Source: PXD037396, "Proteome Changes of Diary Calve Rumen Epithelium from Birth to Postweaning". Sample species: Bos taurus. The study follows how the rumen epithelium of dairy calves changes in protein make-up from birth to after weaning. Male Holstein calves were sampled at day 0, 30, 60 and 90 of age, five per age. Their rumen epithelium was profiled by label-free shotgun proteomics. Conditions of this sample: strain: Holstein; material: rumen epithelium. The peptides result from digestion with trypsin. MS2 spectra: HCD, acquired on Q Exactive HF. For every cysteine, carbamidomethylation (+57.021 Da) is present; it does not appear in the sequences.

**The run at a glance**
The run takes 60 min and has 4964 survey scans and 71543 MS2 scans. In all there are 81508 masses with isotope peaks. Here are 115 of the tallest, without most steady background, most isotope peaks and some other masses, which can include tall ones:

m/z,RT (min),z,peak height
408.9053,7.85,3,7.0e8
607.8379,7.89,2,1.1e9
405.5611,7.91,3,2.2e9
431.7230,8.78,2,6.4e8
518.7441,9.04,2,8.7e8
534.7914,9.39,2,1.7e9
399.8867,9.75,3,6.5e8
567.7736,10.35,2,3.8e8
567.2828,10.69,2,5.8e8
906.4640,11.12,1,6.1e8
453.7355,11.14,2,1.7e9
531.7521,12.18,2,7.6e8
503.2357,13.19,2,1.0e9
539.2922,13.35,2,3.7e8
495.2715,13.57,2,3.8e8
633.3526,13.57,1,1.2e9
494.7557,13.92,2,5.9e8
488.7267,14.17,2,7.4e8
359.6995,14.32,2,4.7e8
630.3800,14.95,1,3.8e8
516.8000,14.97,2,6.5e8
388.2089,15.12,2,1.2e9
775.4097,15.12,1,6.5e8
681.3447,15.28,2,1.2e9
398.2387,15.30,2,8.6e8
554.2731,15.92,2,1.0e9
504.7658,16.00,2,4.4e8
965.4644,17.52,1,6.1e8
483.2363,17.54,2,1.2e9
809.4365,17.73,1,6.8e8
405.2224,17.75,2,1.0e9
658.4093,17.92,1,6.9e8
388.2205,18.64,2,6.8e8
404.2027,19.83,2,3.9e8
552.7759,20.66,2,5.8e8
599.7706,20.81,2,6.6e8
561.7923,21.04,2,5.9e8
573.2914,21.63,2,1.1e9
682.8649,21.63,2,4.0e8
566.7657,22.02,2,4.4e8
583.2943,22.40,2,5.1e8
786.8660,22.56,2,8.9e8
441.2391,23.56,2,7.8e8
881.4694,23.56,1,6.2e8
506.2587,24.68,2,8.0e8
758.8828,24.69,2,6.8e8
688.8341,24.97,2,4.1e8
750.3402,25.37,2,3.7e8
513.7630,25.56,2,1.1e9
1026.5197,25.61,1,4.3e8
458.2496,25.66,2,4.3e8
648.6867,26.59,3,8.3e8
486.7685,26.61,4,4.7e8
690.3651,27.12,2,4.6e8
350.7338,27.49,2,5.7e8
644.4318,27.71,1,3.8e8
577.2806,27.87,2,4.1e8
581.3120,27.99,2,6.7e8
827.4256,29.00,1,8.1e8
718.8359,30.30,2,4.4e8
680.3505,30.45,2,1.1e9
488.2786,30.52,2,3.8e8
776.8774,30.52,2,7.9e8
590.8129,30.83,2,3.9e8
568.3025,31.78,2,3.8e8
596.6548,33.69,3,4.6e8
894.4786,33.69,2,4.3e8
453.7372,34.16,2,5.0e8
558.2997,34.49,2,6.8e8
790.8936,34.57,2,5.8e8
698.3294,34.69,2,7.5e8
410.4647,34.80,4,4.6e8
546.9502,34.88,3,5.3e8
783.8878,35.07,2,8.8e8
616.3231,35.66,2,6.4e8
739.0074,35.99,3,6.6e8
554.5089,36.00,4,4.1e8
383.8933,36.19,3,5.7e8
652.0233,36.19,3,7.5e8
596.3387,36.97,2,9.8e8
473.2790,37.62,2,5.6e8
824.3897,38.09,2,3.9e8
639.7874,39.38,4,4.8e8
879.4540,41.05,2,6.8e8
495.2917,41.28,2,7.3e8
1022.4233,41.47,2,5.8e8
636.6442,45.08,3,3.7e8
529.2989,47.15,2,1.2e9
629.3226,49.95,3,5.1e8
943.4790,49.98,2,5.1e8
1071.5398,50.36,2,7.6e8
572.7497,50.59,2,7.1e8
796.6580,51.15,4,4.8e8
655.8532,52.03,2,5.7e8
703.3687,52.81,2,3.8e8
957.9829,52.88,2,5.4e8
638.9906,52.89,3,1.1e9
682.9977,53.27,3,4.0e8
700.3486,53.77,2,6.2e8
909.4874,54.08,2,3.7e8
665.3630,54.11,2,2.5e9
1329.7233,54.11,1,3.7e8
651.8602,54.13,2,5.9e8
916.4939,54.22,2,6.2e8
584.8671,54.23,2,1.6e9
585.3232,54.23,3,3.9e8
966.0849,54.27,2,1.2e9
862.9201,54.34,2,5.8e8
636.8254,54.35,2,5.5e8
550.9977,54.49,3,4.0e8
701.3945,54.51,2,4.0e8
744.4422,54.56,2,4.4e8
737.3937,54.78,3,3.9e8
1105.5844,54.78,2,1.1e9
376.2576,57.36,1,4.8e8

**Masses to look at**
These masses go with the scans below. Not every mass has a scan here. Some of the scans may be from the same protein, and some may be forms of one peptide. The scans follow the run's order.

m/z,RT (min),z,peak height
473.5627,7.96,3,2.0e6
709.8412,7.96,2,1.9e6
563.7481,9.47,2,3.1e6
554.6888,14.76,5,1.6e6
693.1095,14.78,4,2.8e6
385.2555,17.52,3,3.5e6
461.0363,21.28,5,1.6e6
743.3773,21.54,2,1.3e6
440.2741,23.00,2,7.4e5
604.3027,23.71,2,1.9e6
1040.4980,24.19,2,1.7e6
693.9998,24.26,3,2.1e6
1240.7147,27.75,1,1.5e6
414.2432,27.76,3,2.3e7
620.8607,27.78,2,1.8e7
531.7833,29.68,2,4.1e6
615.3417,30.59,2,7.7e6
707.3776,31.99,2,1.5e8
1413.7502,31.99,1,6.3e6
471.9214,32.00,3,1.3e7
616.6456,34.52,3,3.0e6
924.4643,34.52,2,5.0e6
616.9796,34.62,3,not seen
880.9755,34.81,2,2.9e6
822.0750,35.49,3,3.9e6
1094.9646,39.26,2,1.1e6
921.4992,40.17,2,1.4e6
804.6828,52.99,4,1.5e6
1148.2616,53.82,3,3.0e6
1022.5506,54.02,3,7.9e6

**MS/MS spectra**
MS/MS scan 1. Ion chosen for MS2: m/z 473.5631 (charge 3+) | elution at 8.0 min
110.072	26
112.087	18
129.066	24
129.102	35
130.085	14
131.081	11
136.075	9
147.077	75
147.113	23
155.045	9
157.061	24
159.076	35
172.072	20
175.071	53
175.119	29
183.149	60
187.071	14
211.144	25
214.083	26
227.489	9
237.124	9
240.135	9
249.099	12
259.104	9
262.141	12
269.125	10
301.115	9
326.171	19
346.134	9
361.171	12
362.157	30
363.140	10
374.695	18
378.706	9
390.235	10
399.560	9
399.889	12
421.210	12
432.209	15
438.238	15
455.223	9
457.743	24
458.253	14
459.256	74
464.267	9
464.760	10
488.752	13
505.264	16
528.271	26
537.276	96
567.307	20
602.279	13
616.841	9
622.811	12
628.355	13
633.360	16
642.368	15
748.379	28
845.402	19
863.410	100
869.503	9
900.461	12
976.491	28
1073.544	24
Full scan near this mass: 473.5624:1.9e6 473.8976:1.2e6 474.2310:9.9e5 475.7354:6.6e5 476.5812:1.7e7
Hits:
  SSGNPLN(deam)DKDKDK (99%)
Protein: Basigin (BSG, F6RFP6)
Assigned peaks:
- y1-18, 129.10
- y1-17, 130.09
- a2, 147.08
- y1, 147.11
- b2-18, 157.06
- internal GN, 172.07
- b2, 175.07
- internal PL-28, 183.15
- internal PL, 211.14
- b3-18, 214.08
- internal SGN, 259.10
- y2, 262.14
- internal GNP, 269.13
- internal PLN(deam), 326.17
- b4, 346.13
- y6^2, 374.70
- y3, 390.24
- y7^2, 432.21
- y8^2, 488.75
- y4, 505.26
- y9-18^2, 528.27
- y9^2, 537.28
- y11^2, 622.81
- y5, 633.36
- y6, 748.38
- y7-18, 845.40
- y7, 863.41
- y8, 976.49
- y9, 1073.54

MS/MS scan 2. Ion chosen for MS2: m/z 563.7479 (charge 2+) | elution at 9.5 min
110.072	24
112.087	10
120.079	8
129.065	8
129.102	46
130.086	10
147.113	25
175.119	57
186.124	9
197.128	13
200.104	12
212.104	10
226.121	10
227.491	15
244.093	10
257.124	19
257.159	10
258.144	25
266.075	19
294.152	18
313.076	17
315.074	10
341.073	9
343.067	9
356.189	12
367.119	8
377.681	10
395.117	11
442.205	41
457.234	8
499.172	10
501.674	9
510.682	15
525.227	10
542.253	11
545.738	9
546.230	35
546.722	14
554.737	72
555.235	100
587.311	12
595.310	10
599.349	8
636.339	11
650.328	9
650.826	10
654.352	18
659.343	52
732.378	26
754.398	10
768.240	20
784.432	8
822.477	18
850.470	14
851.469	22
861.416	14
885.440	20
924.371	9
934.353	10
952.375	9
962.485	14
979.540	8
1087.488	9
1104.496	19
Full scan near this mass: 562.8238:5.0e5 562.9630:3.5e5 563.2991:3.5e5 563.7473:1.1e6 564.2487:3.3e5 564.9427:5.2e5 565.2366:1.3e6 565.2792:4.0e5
Hits:
  QDEHGYISR with a sodium ion in place of a proton (+21.982 Da) (unlocalised) (40%)
Protein: Heat shock protein beta-1 (HSPB1, Q3T149), if the peptide is right
Assigned peaks:
- imm. H, 110.07
- imm. R-17, 112.09
- y1, 175.12
- b2, 266.08
- a3, 367.12
- b3, 395.12
- precursor-18^2, 554.74
- precursor-17^2, 555.24
- y6, 732.38
- y7, 861.42
- b8, 952.38

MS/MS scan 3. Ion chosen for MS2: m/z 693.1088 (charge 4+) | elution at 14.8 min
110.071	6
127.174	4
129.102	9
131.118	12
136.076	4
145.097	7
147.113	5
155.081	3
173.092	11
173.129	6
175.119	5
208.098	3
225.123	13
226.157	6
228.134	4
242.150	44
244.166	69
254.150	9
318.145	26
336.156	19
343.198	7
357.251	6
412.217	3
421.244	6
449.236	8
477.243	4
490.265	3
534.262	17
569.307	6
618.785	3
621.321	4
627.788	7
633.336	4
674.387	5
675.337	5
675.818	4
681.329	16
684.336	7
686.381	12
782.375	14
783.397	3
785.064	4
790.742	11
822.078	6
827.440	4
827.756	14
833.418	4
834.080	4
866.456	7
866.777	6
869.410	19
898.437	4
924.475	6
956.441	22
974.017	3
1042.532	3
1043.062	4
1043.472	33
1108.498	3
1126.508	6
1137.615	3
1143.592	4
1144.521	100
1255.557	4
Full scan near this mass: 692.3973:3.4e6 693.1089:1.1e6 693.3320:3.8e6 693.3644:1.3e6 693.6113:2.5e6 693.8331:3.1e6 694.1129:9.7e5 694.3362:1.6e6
Hits:
  ATVQGTQHVFQHAVHQEGKPVTNQK (90%)
Protein: Bleomycin hydrolase (BLMH, A0AAA9S1Z8)
Assigned peaks:
- imm. H, 110.07
- y1-18, 129.10
- a2, 145.10
- y1, 147.11
- b2-18, 155.08
- b2, 173.09
- a3, 244.17
- b3-18, 254.15
- internal EGKP, 412.22
- y4, 490.27
- y11^2, 633.34
- y6, 686.38
- y21^3, 790.74
- y22^3, 833.42
- y23^3, 866.46
- y16^2, 924.48
- y17^2, 974.02
- b19^2, 1042.53

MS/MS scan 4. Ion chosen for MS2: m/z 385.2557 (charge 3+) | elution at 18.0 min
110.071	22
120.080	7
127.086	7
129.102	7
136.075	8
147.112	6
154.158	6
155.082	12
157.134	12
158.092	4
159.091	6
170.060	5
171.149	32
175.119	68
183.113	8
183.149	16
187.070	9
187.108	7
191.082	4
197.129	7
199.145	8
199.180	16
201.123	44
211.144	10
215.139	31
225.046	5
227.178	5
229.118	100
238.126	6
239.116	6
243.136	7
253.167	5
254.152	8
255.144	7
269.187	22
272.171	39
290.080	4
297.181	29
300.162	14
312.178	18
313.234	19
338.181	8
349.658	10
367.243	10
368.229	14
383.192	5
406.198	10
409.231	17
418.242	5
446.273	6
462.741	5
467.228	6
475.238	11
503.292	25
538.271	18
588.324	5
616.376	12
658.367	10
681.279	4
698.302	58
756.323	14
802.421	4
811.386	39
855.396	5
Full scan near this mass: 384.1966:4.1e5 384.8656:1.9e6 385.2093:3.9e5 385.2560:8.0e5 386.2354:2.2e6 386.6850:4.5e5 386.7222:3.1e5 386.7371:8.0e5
Hits: unknown

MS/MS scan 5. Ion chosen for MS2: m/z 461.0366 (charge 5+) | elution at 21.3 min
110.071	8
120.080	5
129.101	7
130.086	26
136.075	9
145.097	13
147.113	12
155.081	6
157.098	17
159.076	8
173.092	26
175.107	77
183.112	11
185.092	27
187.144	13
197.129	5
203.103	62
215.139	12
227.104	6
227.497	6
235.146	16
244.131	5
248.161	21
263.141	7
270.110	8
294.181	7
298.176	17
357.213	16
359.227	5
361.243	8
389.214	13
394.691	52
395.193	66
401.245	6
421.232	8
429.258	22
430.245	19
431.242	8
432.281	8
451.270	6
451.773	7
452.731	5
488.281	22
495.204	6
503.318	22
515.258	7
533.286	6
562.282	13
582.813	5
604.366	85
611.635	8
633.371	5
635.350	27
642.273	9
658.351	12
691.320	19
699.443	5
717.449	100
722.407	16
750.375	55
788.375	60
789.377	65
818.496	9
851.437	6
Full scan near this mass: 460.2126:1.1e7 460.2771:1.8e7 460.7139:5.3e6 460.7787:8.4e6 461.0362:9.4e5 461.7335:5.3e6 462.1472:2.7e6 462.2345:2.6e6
Hits: no peptide assigned

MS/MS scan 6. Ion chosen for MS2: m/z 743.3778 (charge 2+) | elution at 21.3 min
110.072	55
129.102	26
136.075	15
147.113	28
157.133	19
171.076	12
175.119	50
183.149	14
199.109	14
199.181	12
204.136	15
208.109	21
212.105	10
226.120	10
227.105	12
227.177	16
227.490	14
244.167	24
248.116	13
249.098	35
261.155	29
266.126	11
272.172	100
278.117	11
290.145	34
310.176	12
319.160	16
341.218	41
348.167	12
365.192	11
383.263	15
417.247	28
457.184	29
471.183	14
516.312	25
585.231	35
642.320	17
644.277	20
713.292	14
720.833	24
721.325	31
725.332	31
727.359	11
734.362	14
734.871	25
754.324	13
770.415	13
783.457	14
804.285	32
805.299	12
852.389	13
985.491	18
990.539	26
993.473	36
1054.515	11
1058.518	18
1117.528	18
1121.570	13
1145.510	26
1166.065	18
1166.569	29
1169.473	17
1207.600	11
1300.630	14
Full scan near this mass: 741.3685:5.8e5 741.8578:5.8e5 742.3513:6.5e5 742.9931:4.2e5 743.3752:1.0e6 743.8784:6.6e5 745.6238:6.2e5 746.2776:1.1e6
Hits:
  QHVKPLFNMEDK (90%)
Protein: Bleomycin hydrolase (BLMH, A0AAA9S1Z8)
Assigned peaks:
- imm. H, 110.07
- y1-18, 129.10
- y1, 147.11
- b2-18, 248.12
- b2-17, 249.10
- b2, 266.13
- b3-17, 348.17
- b3, 365.19
- precursor-17^2, 734.87
- y8, 993.47
- y9, 1121.57
- b10-17, 1207.60

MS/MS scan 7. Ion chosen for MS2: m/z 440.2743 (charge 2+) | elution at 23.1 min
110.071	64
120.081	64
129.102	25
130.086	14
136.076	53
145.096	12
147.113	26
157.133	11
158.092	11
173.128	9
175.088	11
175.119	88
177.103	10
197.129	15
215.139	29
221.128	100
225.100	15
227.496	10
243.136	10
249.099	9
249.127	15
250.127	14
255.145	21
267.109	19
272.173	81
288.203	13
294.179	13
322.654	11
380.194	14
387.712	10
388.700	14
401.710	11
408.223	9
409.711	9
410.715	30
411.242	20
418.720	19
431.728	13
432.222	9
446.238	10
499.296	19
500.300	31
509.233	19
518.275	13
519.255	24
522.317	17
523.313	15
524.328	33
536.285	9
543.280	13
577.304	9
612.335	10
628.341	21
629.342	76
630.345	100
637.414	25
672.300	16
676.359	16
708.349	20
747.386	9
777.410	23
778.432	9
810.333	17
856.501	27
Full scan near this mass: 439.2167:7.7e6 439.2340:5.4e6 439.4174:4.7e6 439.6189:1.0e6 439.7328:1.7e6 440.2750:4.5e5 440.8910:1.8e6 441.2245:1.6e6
Hits:
  ELLLVHR (90%)
Protein: Hexosyltransferase (B3GNT6, F1MGN7)
Assigned peaks:
- imm. H, 110.07
- y1-17, 158.09
- y1, 175.12
- a2, 215.14
- b2, 243.14
- y3, 411.24
- y4, 524.33
- y5, 637.41

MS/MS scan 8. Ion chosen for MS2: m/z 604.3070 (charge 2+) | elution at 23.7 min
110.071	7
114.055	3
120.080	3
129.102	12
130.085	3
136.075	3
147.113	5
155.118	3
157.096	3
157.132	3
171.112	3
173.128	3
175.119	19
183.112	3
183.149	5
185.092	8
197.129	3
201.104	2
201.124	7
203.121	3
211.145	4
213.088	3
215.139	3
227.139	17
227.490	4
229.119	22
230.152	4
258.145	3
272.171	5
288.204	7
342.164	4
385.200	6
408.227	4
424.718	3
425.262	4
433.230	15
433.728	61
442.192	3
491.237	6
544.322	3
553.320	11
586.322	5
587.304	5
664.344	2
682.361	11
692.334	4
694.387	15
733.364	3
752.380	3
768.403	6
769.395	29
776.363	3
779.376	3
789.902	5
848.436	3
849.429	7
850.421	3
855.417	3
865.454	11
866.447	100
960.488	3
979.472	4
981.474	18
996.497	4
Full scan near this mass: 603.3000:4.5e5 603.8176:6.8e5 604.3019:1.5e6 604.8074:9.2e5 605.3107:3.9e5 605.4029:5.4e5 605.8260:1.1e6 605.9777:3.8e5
Hits:
  (ac)-ALDPSEQHLR (99%)
Protein: COX assembly mitochondrial protein homolog (CMC1, Q3SZM6)
Assigned peaks:
- imm. H, 110.07
- b1, 114.06
- internal PS-28, 157.10
- y1, 175.12
- internal PS, 185.09
- internal LD-28, 201.12
- internal DP, 213.09
- b2, 227.14
- internal LD, 229.12
- y2, 288.20
- b3, 342.16
- y6^2, 385.20
- y7-18^2, 424.72
- y3, 425.26
- y7^2, 433.73
- internal PSEQ, 442.19
- y8^2, 491.24
- y4, 553.32
- y5-18, 664.34
- y5, 682.36
- internal PSEQHL, 692.33
- y6, 769.40
- y7-18, 848.44
- y7-17, 849.43
- y7, 866.45
- y8, 981.47

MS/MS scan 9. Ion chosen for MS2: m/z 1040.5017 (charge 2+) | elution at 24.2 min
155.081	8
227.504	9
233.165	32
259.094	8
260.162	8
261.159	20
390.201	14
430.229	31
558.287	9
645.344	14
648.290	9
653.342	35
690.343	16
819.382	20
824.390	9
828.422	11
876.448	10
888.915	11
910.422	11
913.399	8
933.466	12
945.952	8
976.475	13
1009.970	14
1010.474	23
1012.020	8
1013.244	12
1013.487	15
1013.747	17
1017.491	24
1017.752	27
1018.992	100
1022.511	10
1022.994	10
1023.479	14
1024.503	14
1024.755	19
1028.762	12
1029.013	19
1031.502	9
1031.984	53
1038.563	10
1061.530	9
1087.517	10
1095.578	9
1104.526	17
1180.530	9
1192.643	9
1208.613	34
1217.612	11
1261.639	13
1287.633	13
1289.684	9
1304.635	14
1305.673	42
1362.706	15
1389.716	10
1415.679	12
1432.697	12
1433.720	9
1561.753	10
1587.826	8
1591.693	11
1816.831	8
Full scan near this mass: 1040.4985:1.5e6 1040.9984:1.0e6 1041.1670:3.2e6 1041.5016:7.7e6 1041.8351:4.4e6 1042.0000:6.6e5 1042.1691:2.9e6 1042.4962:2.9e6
Hits:
  FLEEEQSLQR(cit)EREEEK (90%)
Protein: Trichohyalin (TCHH, A0A3Q1LZM5)
Assigned peaks:
- a2, 233.17
- b2, 261.16
- b3, 390.20
- b5, 648.29
- y5, 690.34
- y6, 819.38
- y14^2, 910.42
- b8, 976.48
- precursor-18^2, 1031.50
- precursor-17^2, 1031.98
- y8-17, 1087.52
- b9, 1104.53
- y9, 1217.61
- y10-17, 1287.63
- y10, 1304.64
- y11-17, 1415.68
- y11, 1432.70
- y12, 1561.75

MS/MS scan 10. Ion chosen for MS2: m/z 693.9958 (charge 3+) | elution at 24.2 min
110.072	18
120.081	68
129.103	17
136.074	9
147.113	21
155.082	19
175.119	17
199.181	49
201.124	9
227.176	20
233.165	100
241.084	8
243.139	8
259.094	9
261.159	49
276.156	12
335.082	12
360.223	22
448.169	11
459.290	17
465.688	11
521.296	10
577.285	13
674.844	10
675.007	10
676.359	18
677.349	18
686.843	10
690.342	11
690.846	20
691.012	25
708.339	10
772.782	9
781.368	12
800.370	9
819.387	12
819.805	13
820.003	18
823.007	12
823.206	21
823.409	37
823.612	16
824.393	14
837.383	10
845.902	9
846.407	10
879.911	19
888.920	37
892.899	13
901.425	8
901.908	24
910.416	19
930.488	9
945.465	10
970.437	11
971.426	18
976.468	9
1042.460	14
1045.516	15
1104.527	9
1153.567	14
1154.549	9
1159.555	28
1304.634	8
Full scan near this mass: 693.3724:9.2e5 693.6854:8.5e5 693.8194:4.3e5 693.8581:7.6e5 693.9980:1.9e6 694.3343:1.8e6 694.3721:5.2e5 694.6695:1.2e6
The same neutral mass as scan 9, at another charge and at about the same time. The peaks in common include scan 9's b2, b8, b9, y5, y6, y10 and y14^2.
Hits:
  FLEEEQSLQR(cit)EREEEK (85%)
Protein: Trichohyalin (TCHH, A0A3Q1LZM5)
Assigned peaks:
- imm. F, 120.08
- y1-18, 129.10
- y1, 147.11
- a2, 233.17
- b2, 261.16
- y2, 276.16
- y5, 690.34
- y11-17^2, 708.34
- y12^2, 781.37
- y6, 819.39
- y13-17^2, 837.38
- y13^2, 845.90
- y13^2 M+1, 846.41
- y14-18^2, 901.43
- y14-17^2, 901.91
- y14^2, 910.42
- b8, 976.47
- b9, 1104.53
- y10, 1304.63

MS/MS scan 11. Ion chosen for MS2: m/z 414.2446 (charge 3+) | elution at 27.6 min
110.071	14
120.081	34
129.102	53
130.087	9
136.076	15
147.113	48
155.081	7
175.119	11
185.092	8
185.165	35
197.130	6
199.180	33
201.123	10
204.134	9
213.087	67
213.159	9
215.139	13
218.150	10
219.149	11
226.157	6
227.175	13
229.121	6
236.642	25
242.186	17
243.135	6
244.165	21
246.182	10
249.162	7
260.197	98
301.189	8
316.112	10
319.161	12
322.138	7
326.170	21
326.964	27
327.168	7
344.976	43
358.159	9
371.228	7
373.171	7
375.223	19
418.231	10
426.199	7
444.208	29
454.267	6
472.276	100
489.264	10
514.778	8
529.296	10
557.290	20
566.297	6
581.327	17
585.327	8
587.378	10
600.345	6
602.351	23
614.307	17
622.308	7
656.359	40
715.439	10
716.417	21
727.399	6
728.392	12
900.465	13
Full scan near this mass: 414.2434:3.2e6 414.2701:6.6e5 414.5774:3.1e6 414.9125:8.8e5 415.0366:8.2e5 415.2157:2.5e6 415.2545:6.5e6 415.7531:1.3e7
Hits:
  VLKEDALPDLK (99%)
Protein: Basigin (BSG, F6RFP6)
Assigned peaks:
- y1-18, 129.10
- y1-17, 130.09
- y1, 147.11
- a2, 185.17
- b2, 213.16
- y4^2, 236.64
- y2-18, 242.19
- y2, 260.20
- internal EDA, 316.11
- internal LPD, 326.17
- internal LKE, 371.23
- internal KED, 373.17
- y3, 375.22
- internal KEDA, 444.21
- y4-18, 454.27
- y4, 472.28
- y9^2, 514.78
- b5, 585.33
- b6, 656.36
- y8, 900.47

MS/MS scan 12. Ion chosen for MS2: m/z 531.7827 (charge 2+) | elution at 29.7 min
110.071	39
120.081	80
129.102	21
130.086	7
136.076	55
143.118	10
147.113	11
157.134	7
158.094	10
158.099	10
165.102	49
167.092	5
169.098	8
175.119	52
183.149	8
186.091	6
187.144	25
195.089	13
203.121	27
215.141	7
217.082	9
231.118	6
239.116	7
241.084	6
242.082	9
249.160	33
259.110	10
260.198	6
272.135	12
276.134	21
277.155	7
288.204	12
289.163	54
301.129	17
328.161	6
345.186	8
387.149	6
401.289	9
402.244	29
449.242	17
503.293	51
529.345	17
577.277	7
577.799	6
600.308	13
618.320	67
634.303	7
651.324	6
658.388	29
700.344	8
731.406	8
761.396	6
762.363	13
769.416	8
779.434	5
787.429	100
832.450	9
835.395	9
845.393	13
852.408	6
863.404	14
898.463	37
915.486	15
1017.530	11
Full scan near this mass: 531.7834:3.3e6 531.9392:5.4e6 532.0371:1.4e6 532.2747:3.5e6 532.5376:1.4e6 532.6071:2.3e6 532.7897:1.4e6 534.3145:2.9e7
Hits:
  FQEEQLLR (99%)
Protein: Trichohyalin (TCHH, A0A3Q1LZM5)
Assigned peaks:
- imm. F, 120.08
- y1-17, 158.09
- y1, 175.12
- b2-17, 259.11
- b2, 276.13
- y2, 288.20
- internal QEE, 387.15
- y3, 401.29
- y7-18^2, 449.24
- y4, 529.35
- y5, 658.39
- y6-18, 769.42
- y6, 787.43
- y7-17, 898.46
- y7, 915.49
Looks chimeric with: YLYHGQTLDTLGGR (3+, m/z 531.94): b2 277.16, y3 289.16, y4 402.24, y5 503.29, b4 577.28, y6 618.32, y7 731.41, y8 832.45, b7 863.40, y10 1017.53

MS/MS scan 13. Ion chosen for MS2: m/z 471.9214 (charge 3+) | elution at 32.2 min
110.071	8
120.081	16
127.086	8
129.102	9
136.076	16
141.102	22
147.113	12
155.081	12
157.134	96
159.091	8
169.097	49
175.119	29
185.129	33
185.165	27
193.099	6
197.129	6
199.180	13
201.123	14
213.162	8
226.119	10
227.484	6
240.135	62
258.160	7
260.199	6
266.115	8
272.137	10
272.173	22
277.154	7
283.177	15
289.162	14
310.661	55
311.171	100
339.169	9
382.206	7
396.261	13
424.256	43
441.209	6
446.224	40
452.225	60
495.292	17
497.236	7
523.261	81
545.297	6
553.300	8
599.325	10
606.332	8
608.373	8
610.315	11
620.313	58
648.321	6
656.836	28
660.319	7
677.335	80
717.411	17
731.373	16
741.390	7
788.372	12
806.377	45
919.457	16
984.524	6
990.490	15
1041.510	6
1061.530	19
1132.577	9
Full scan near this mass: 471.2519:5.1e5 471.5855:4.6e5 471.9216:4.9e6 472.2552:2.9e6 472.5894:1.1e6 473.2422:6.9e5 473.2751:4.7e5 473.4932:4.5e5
Hits:
  ALPAAAIEGPAYNR (99%)
Protein: Heat shock protein beta-1 (HSPB1, Q3T149)
Assigned peaks:
- internal GP-28, 127.09
- imm. Y, 136.08
- internal PA-28, 141.10
- internal GP, 155.08
- a2, 157.13
- internal PA, 169.10
- y1, 175.12
- b2, 185.13
- internal GPA, 226.12
- internal PAA, 240.14
- y2-17, 272.14
- y2, 289.16
- y5^2, 310.66
- internal PAAA, 311.17
- y6^2, 339.17
- a5, 396.26
- b5, 424.26
- y3, 452.23
- b6, 495.29
- y4, 523.26
- internal PAAAIE, 553.30
- b7, 608.37
- y5, 620.31
- y6-17, 660.32
- y6, 677.34
- y7-18, 788.37
- y7, 806.38
- y8, 919.46
- y9, 990.49
- y10, 1061.53
- y11, 1132.58

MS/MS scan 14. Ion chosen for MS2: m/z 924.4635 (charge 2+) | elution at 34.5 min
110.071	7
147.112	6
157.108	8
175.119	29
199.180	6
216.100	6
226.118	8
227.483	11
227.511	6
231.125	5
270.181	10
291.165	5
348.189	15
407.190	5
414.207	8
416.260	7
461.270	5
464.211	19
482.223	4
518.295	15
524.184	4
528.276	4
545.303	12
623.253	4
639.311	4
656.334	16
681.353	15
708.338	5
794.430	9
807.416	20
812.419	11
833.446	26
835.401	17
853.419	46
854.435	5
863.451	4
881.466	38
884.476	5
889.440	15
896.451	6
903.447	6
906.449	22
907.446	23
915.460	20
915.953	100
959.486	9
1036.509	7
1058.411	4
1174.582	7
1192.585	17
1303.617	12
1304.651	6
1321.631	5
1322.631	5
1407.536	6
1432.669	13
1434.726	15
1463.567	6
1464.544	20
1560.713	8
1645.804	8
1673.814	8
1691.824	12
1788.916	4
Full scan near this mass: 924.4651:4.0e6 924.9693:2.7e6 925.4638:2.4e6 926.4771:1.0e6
Hits:
  RQELEGVFSQEEQLR (99%)
Protein: Trichohyalin (TCHH, A0A3Q1LZM5)
Assigned peaks:
- y1-18, 157.11
- y1, 175.12
- b3, 414.21
- y3, 416.26
- y4-17, 528.28
- y4, 545.30
- b5-17, 639.31
- b5, 656.33
- b12-17^2, 708.34
- b7-18, 794.43
- b7, 812.42
- y7, 889.44
- precursor-18^2, 915.46
- precursor-17^2, 915.95
- b8, 959.49
- y8, 1036.51
- b10, 1174.58
- y10, 1192.59
- b11, 1303.62
- y11, 1321.63
- y11 M+1, 1322.63
- b12, 1432.67
- y12, 1434.73
- b13, 1560.71
- a14, 1645.80
- b14, 1673.81
- y14, 1691.82

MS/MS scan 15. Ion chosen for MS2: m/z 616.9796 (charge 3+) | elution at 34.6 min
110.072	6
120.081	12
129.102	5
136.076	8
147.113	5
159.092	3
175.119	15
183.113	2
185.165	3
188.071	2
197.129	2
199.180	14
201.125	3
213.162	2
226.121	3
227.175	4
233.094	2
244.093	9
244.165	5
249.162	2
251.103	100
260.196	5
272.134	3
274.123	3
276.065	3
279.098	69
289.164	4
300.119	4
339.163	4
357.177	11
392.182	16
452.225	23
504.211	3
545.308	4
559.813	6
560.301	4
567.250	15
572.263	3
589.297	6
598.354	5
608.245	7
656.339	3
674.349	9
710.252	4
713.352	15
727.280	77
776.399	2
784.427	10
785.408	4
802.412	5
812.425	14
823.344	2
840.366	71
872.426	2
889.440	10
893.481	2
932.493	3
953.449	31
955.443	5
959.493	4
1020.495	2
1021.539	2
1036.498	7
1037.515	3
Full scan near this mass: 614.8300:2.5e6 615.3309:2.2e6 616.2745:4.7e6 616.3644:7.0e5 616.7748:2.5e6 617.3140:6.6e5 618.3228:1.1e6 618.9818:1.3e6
Hits:
  RQELEGVFSQEEQLR via the M+1 peak (99%)
Protein: Trichohyalin (TCHH, A0A3Q1LZM5)
Assigned peaks:
- imm. F, 120.08
- y1, 175.12
- b6^2, 357.18
- y4, 545.31
- b5, 656.34
- y5, 674.35
- b6, 713.35
- a7, 784.43
- y6, 802.41
- b7, 812.43
- y7-17, 872.43
- y7, 889.44
- b8, 959.49
- y8, 1036.50

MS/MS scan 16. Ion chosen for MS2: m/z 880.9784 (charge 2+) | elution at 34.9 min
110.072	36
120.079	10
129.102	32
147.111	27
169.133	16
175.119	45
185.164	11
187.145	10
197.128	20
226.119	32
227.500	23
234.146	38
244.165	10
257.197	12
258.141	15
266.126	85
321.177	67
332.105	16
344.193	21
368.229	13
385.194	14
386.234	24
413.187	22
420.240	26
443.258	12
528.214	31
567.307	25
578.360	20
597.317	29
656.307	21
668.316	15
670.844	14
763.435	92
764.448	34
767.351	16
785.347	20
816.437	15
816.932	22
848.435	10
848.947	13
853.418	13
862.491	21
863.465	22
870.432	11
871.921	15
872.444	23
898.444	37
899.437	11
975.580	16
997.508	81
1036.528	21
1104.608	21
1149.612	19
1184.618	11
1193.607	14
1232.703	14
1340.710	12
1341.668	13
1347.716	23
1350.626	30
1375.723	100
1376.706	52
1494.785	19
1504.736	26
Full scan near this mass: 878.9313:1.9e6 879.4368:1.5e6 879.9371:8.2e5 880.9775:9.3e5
Hits:
  KKEPELFQTVSEGLR (90%)
Protein: EH domain-containing protein 1 (EHD1, Q5E9R3)
Assigned peaks:
- imm. F, 120.08
- y1, 175.12
- b2, 257.20
- b3-18, 368.23
- b3, 386.23
- y14^2, 816.93
- y8-17, 872.44
- y9, 1036.53
- y10, 1149.61
- y12, 1375.72
- y13, 1504.74
Looks chimeric with: AGHFDKEIVPVFVSSK (2+, m/z 880.47): y1 147.11, y3 321.18, b4 413.19, y4 420.24, b5 528.21, y5 567.31, b6 656.31, y7 763.44, b7 785.35, y9 975.58, b9 997.51

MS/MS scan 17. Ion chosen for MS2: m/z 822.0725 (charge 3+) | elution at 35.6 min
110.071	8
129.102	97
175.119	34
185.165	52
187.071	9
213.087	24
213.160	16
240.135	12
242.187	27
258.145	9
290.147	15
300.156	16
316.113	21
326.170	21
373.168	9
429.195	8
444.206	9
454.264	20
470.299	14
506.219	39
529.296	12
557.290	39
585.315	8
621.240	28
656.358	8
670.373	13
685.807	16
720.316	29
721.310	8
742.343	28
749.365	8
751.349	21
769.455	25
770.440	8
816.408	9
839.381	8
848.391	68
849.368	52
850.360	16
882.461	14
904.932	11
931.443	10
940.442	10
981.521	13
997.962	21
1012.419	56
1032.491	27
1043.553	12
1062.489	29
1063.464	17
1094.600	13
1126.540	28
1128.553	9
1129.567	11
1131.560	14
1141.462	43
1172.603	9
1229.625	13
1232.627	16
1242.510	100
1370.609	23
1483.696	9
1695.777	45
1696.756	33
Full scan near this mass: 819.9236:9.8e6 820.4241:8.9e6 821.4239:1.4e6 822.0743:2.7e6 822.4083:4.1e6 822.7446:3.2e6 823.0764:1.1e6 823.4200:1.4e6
Relative to scan 11, the neutral mass is about 1223.48 Da heavier. Recurring here: scan 11's b2, b5 and b6. Shifted by that mass, divided by the ion's charge: scan 11's y1 to 1370.61 (y11 here), y2 to 1483.70 (y12 here), y4 to 1695.78 (y14 here), y4^2 to 848.39 (y14^2 here), y9^2 to 1126.54 (y19^2 here).
Hits:
  VLKEDALPDLKTEYEVDSEDR (99%)
Protein: Basigin (BSG, F6RFP6)
Assigned peaks:
- y1, 175.12
- a2, 185.17
- internal DA, 187.07
- internal PD, 213.09
- b2, 213.16
- internal KE-18, 240.14
- internal LK, 242.19
- internal KE, 258.15
- y2, 290.15
- internal DAL, 300.16
- internal EDA, 316.11
- internal LPD, 326.17
- internal EDAL, 429.20
- internal KEDA, 444.21
- internal PDLK, 454.26
- b4, 470.30
- y4, 506.22
- b5, 585.32
- y5, 621.24
- b6, 656.36
- y11^2, 685.81
- y6, 720.32
- y12^2, 742.34
- b7, 769.46
- precursor-17^3, 816.41
- y14-18^2, 839.38
- y14^2, 848.39
- y7, 849.37
- y15^2, 904.93
- y16-18^2, 931.44
- y16^2, 940.44
- b9, 981.52
- y17^2, 997.96
- y8, 1012.42
- y18^2, 1062.49
- b10, 1094.60
- y19^2, 1126.54
- y9, 1141.46
- y10, 1242.51
- y11, 1370.61
- y12, 1483.70
- y14, 1695.78

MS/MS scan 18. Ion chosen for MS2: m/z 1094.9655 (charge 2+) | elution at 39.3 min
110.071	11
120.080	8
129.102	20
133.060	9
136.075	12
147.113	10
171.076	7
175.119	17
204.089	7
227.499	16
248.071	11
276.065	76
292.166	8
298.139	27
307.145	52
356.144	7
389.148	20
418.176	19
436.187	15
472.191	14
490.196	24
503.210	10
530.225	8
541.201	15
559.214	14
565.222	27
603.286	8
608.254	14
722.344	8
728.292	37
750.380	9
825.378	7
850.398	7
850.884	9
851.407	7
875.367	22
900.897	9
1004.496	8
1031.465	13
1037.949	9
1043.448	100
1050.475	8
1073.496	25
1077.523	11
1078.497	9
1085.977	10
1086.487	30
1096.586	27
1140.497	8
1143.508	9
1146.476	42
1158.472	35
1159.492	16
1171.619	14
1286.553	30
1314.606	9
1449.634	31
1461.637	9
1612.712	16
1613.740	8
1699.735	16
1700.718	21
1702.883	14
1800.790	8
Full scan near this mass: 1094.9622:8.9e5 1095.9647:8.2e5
Hits:
  DCLTSYYKDPAFYEECK (99%)
Protein: COX assembly mitochondrial protein homolog (CMC1, Q3SZM6)
Assigned peaks:
- imm. F, 120.08
- y1-18, 129.10
- imm. Y, 136.08
- y1, 147.11
- a2, 248.07
- b2, 276.07
- internal YK, 292.17
- y2, 307.15
- b3, 389.15
- y3-18, 418.18
- y3, 436.19
- b4-18, 472.19
- b4, 490.20
- b5-18, 559.21
- y4, 565.22
- y5, 728.29
- y6, 875.37
- y14^2, 900.90
- b8, 1031.47
- y8, 1043.45
- precursor-18^2, 1085.98
- b9, 1146.48
- y9, 1158.47
- y10, 1286.55
- y11, 1449.63
- b12, 1461.64
- y12, 1612.71
- y13, 1699.74
- y14, 1800.79

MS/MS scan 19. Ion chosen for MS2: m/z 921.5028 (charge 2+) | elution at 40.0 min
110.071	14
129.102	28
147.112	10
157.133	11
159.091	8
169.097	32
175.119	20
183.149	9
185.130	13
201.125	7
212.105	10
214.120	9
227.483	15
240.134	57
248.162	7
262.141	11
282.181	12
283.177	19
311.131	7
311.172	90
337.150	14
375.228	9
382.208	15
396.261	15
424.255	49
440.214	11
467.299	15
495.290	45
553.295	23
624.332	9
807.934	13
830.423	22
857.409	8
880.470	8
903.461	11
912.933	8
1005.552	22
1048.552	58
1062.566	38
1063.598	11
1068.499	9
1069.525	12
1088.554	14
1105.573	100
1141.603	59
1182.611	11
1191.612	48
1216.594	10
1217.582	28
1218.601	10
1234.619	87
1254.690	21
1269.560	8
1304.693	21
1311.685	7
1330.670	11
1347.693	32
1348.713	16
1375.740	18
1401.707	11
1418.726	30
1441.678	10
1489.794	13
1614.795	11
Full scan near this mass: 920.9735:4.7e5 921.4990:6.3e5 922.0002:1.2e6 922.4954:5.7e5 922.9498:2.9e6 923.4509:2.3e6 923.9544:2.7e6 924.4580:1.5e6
Compared with scan 13, the neutral mass is about 428.25 Da heavier. The peaks in common include scan 13's b2, b5, b6 and y1. Shifted by that mass, divided by the ion's charge: scan 13's y3 to 880.47 (y7 here), y5 to 1048.55 (y9 here), y6 to 1105.57 (y10 here), y6^2 to 553.30 (y10^2 here), y7 to 1234.62 (y11 here).
Hits:
  ALPAAAIEGPAYNR(cit)ALSR (90%)
Protein: Heat shock protein beta-1 (HSPB1, Q3T149)
Assigned peaks:
- a2, 157.13
- internal PA, 169.10
- y1, 175.12
- b2, 185.13
- internal LS, 201.13
- internal AAA, 214.12
- internal PAA, 240.13
- b3, 282.18
- internal PAAA, 311.17
- y3, 375.23
- a5, 396.26
- b5, 424.26
- a6, 467.30
- b6, 495.29
- y10^2, 553.30
- y7, 880.47
- y9, 1048.55
- y10-17, 1088.55
- y10, 1105.57
- y11-18, 1216.59
- y11-17, 1217.58
- y11, 1234.62
- y12-17, 1330.67
- y12, 1347.69
- y13-17, 1401.71
- y13, 1418.73
- y14, 1489.79

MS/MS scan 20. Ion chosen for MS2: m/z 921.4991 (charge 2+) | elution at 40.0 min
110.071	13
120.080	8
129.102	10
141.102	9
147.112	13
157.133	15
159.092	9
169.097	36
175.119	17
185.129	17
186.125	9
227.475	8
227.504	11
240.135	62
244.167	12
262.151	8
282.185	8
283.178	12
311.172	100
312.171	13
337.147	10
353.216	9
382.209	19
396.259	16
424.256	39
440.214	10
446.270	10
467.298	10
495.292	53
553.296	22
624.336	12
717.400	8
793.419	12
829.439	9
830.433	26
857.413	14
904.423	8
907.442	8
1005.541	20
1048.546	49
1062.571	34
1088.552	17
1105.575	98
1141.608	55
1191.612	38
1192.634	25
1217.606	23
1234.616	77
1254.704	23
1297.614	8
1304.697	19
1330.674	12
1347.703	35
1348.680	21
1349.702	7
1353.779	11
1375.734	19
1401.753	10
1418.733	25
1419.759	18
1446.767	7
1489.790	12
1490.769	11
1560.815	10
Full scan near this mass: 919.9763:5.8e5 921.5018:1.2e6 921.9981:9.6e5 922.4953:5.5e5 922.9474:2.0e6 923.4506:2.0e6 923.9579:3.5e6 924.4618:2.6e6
The same precursor as scan 19 and at about the same time. Recurring here: scan 19's y1, y9, y10, y10^2, y11, y12, y13 and y14.
Hits:
  ALPAAAIEGPAYNR(cit)ALSR (99%)
Protein: Heat shock protein beta-1 (HSPB1, Q3T149)
Assigned peaks:
- internal PA-28, 141.10
- a2, 157.13
- internal PA, 169.10
- y1, 175.12
- b2, 185.13
- internal PAA, 240.14
- y2, 262.15
- b3, 282.19
- internal PAAA, 311.17
- b4, 353.22
- a5, 396.26
- b5, 424.26
- y4, 446.27
- a6, 467.30
- b6, 495.29
- y10^2, 553.30
- y6, 717.40
- y16^2, 829.44
- y9, 1048.55
- y10-17, 1088.55
- y10, 1105.58
- y11-17, 1217.61
- y11, 1234.62
- y12-17, 1330.67
- y12, 1347.70
- y13, 1418.73
- y14, 1489.79
- y15, 1560.82

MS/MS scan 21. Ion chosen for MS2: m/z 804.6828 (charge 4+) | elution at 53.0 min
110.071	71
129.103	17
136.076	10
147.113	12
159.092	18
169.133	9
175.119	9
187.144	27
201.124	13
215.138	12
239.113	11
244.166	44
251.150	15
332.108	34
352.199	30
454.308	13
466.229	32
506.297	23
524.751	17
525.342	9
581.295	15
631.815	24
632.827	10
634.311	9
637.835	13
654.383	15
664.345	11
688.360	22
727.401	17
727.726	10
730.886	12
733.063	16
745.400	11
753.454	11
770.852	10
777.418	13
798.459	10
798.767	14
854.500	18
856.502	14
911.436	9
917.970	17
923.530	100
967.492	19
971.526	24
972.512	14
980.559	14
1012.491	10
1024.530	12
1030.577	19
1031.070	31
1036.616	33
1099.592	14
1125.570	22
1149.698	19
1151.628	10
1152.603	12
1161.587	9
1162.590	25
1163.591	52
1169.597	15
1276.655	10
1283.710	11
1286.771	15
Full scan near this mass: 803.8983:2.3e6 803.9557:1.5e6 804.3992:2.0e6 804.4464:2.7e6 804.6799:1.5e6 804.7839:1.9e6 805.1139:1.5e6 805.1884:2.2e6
Hits:
  KYTLPPGVDPTLVSSSLSPEGTLTVEAPLPK and a sodium ion in place of a proton (+21.982 Da), position not fixed by the fragments (90%)
Protein: Heat shock protein beta-1 (HSPB1, Q3T149)
Assigned peaks:
- y1-18, 129.10
- imm. Y, 136.08
- y1, 147.11
- y2, 244.17
- y4, 454.31
- internal PPGVD, 466.23
- b4, 506.30
- y5, 525.34
- y6, 654.38
- y14^2, 730.89
- y7, 753.45
- y8, 854.50
- b8, 856.50
- y18^2, 917.97
- y19^2, 967.49
- b9, 971.53
- b11-18, 1151.63
- b11-17, 1152.60
- b11, 1169.60
- y12, 1276.66

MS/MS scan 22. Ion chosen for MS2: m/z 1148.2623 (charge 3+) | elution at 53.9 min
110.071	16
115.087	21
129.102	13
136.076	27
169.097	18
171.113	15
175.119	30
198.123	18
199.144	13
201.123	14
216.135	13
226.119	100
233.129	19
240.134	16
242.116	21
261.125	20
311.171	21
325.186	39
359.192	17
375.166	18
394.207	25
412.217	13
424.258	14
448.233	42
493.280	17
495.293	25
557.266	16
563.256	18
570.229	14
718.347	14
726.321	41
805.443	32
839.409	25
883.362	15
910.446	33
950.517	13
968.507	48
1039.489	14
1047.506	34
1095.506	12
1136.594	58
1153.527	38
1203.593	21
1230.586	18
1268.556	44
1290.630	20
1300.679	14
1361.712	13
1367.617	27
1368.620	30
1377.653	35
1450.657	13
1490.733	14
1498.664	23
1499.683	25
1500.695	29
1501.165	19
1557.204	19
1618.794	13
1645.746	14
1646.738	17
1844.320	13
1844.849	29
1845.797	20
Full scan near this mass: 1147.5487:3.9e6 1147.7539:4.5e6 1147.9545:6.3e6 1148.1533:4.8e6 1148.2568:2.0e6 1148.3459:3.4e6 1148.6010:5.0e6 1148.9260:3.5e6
Hits:
  ALPAAAIEGPAYN(deam)RALSRQLSSGVSEIQQTADR via the M+1 peak (50%)
  ALPAAAIEGPAYNRALSRQLSSGVSEIQQTADR via the M+2 peak (30%)
  ALPAAAIEGPAYNRALSRQ(deam)LSSGVSEIQQTADR via the M+1 peak (10%)
Protein: Heat shock protein beta-1 (HSPB1, Q3T149)
Assigned peaks for the first candidate:
- imm. Y, 136.08
- y1, 175.12
- b5, 424.26
- b6, 495.29
- y6, 718.35
- y9, 1047.51
- y11, 1203.59
- y12, 1290.63
- y13, 1377.65
- y14, 1490.73
- y15, 1618.79

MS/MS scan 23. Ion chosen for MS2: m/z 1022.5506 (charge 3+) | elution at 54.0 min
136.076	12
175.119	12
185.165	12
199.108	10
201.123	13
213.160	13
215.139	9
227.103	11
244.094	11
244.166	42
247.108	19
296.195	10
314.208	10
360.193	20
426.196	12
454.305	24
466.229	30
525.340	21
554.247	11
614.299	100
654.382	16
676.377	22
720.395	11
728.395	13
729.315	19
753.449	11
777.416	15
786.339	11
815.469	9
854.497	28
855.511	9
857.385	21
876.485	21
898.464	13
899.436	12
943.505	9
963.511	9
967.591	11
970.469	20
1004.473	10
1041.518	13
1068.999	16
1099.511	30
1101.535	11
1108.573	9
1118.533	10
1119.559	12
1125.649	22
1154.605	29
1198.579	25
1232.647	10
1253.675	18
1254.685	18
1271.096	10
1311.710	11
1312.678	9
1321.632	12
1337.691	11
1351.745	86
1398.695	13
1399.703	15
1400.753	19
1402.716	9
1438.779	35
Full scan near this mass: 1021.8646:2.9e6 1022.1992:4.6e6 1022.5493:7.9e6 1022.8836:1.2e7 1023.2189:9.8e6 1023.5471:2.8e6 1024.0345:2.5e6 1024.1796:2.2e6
Relative to scan 21, this peptide measures about 150.07 Da lighter. The peaks in common include that scan's y2, y4, y5, y6, y7 and y8.
Hits:
  YTLPPGVDPTLVSSSLSPEGTLTVEAPLPK (99%)
Protein: Heat shock protein beta-1 (HSPB1, Q3T149)
Assigned peaks:
- imm. Y, 136.08
- internal LV-28, 185.17
- internal PT, 199.11
- internal SL, 201.12
- internal LV, 213.16
- internal TL, 215.14
- internal PE, 227.10
- y2, 244.17
- b2-18, 247.11
- internal TLV-18, 296.20
- internal TLV, 314.21
- b3-18, 360.19
- y4, 454.31
- internal PPGVD, 466.23
- y5, 525.34
- y6, 654.38
- y13^2, 676.38
- b7, 728.40
- y7, 753.45
- y8, 854.50
- y18-17^2, 898.46
- y9, 967.59
- b10, 1041.52
- y11, 1125.65
- b11, 1154.61
- b12, 1253.68
- y12, 1254.69
- y13, 1351.75
- y14, 1438.78

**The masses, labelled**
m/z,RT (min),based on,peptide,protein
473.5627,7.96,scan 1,SSGNPLN(deam)DKDKDK,BSG
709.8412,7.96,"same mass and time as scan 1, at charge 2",SSGNPLN(deam)DKDKDK,BSG
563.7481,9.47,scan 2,"QDEHGYISR and a sodium ion in place of a proton (+21.982 Da), position not fixed by the fragments (only a guess)","HSPB1, if the peptide is right"
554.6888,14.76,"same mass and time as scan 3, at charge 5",ATVQGTQHVFQHAVHQEGKPVTNQK,BLMH
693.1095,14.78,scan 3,ATVQGTQHVFQHAVHQEGKPVTNQK,BLMH
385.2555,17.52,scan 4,unlabelled,-
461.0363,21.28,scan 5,unlabelled,-
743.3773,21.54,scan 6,QHVKPLFNMEDK,BLMH
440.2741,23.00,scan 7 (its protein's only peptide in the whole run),ELLLVHR,B3GNT6 (rests on one peptide)
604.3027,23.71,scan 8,(ac)-ALDPSEQHLR,CMC1
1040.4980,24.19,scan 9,FLEEEQSLQR(cit)EREEEK,TCHH
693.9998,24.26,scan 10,FLEEEQSLQR(cit)EREEEK,TCHH
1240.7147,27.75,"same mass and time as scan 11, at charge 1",VLKEDALPDLK,BSG
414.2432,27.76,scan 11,VLKEDALPDLK,BSG
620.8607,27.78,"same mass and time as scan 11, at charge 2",VLKEDALPDLK,BSG
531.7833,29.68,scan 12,FQEEQLLR,TCHH
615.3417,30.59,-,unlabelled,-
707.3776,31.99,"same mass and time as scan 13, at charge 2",ALPAAAIEGPAYNR,HSPB1
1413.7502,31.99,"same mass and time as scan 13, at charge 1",ALPAAAIEGPAYNR,HSPB1
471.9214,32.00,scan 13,ALPAAAIEGPAYNR,HSPB1
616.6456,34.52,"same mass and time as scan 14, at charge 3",RQELEGVFSQEEQLR,TCHH
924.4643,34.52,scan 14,RQELEGVFSQEEQLR,TCHH
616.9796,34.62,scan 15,RQELEGVFSQEEQLR via the M+1 peak,TCHH
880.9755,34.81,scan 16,KKEPELFQTVSEGLR,EHD1
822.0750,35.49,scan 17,VLKEDALPDLKTEYEVDSEDR,BSG
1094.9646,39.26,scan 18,DCLTSYYKDPAFYEECK,CMC1
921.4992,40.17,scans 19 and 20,ALPAAAIEGPAYNR(cit)ALSR,HSPB1
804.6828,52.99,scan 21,"KYTLPPGVDPTLVSSSLSPEGTLTVEAPLPK, carrying a sodium ion in place of a proton (+21.982 Da) at an undetermined site",HSPB1
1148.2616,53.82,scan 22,ALPAAAIEGPAYN(deam)RALSRQLSSGVSEIQQTADR via the M+1 peak (uncertain),HSPB1
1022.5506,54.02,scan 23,YTLPPGVDPTLVSSSLSPEGTLTVEAPLPK,HSPB1

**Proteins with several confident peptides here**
- Scans 1, 11 and 17: 3 peptides of Basigin (BSG, F6RFP6). These scans cover residues 110-130 and 300-312 of its 320 residues.
- Scans 3 and 6: 2 peptides of Bleomycin hydrolase (BLMH, A0AAA9S1Z8). These scans cover residues 57-81 and 269-280 of its 468 residues.
- Scans 8 and 18: 2 peptides of COX assembly mitochondrial protein homolog (CMC1, Q3SZM6). These scans cover residues 2-11 and 62-78 of its 106 residues.
- Scans 9, 10, 12, 14 and 15: 3 peptides of Trichohyalin (TCHH, A0A3Q1LZM5). These scans cover residues 1212-1219, 1228-1242 and 1260-1275 of its 1414 residues.
- Scans 13, 19, 20, 21, 22 and 23: 5 peptides of Heat shock protein beta-1 (HSPB1, Q3T149). These scans cover residues 58-90 and 137-167 of its 201 residues. Scan 2 may belong here too.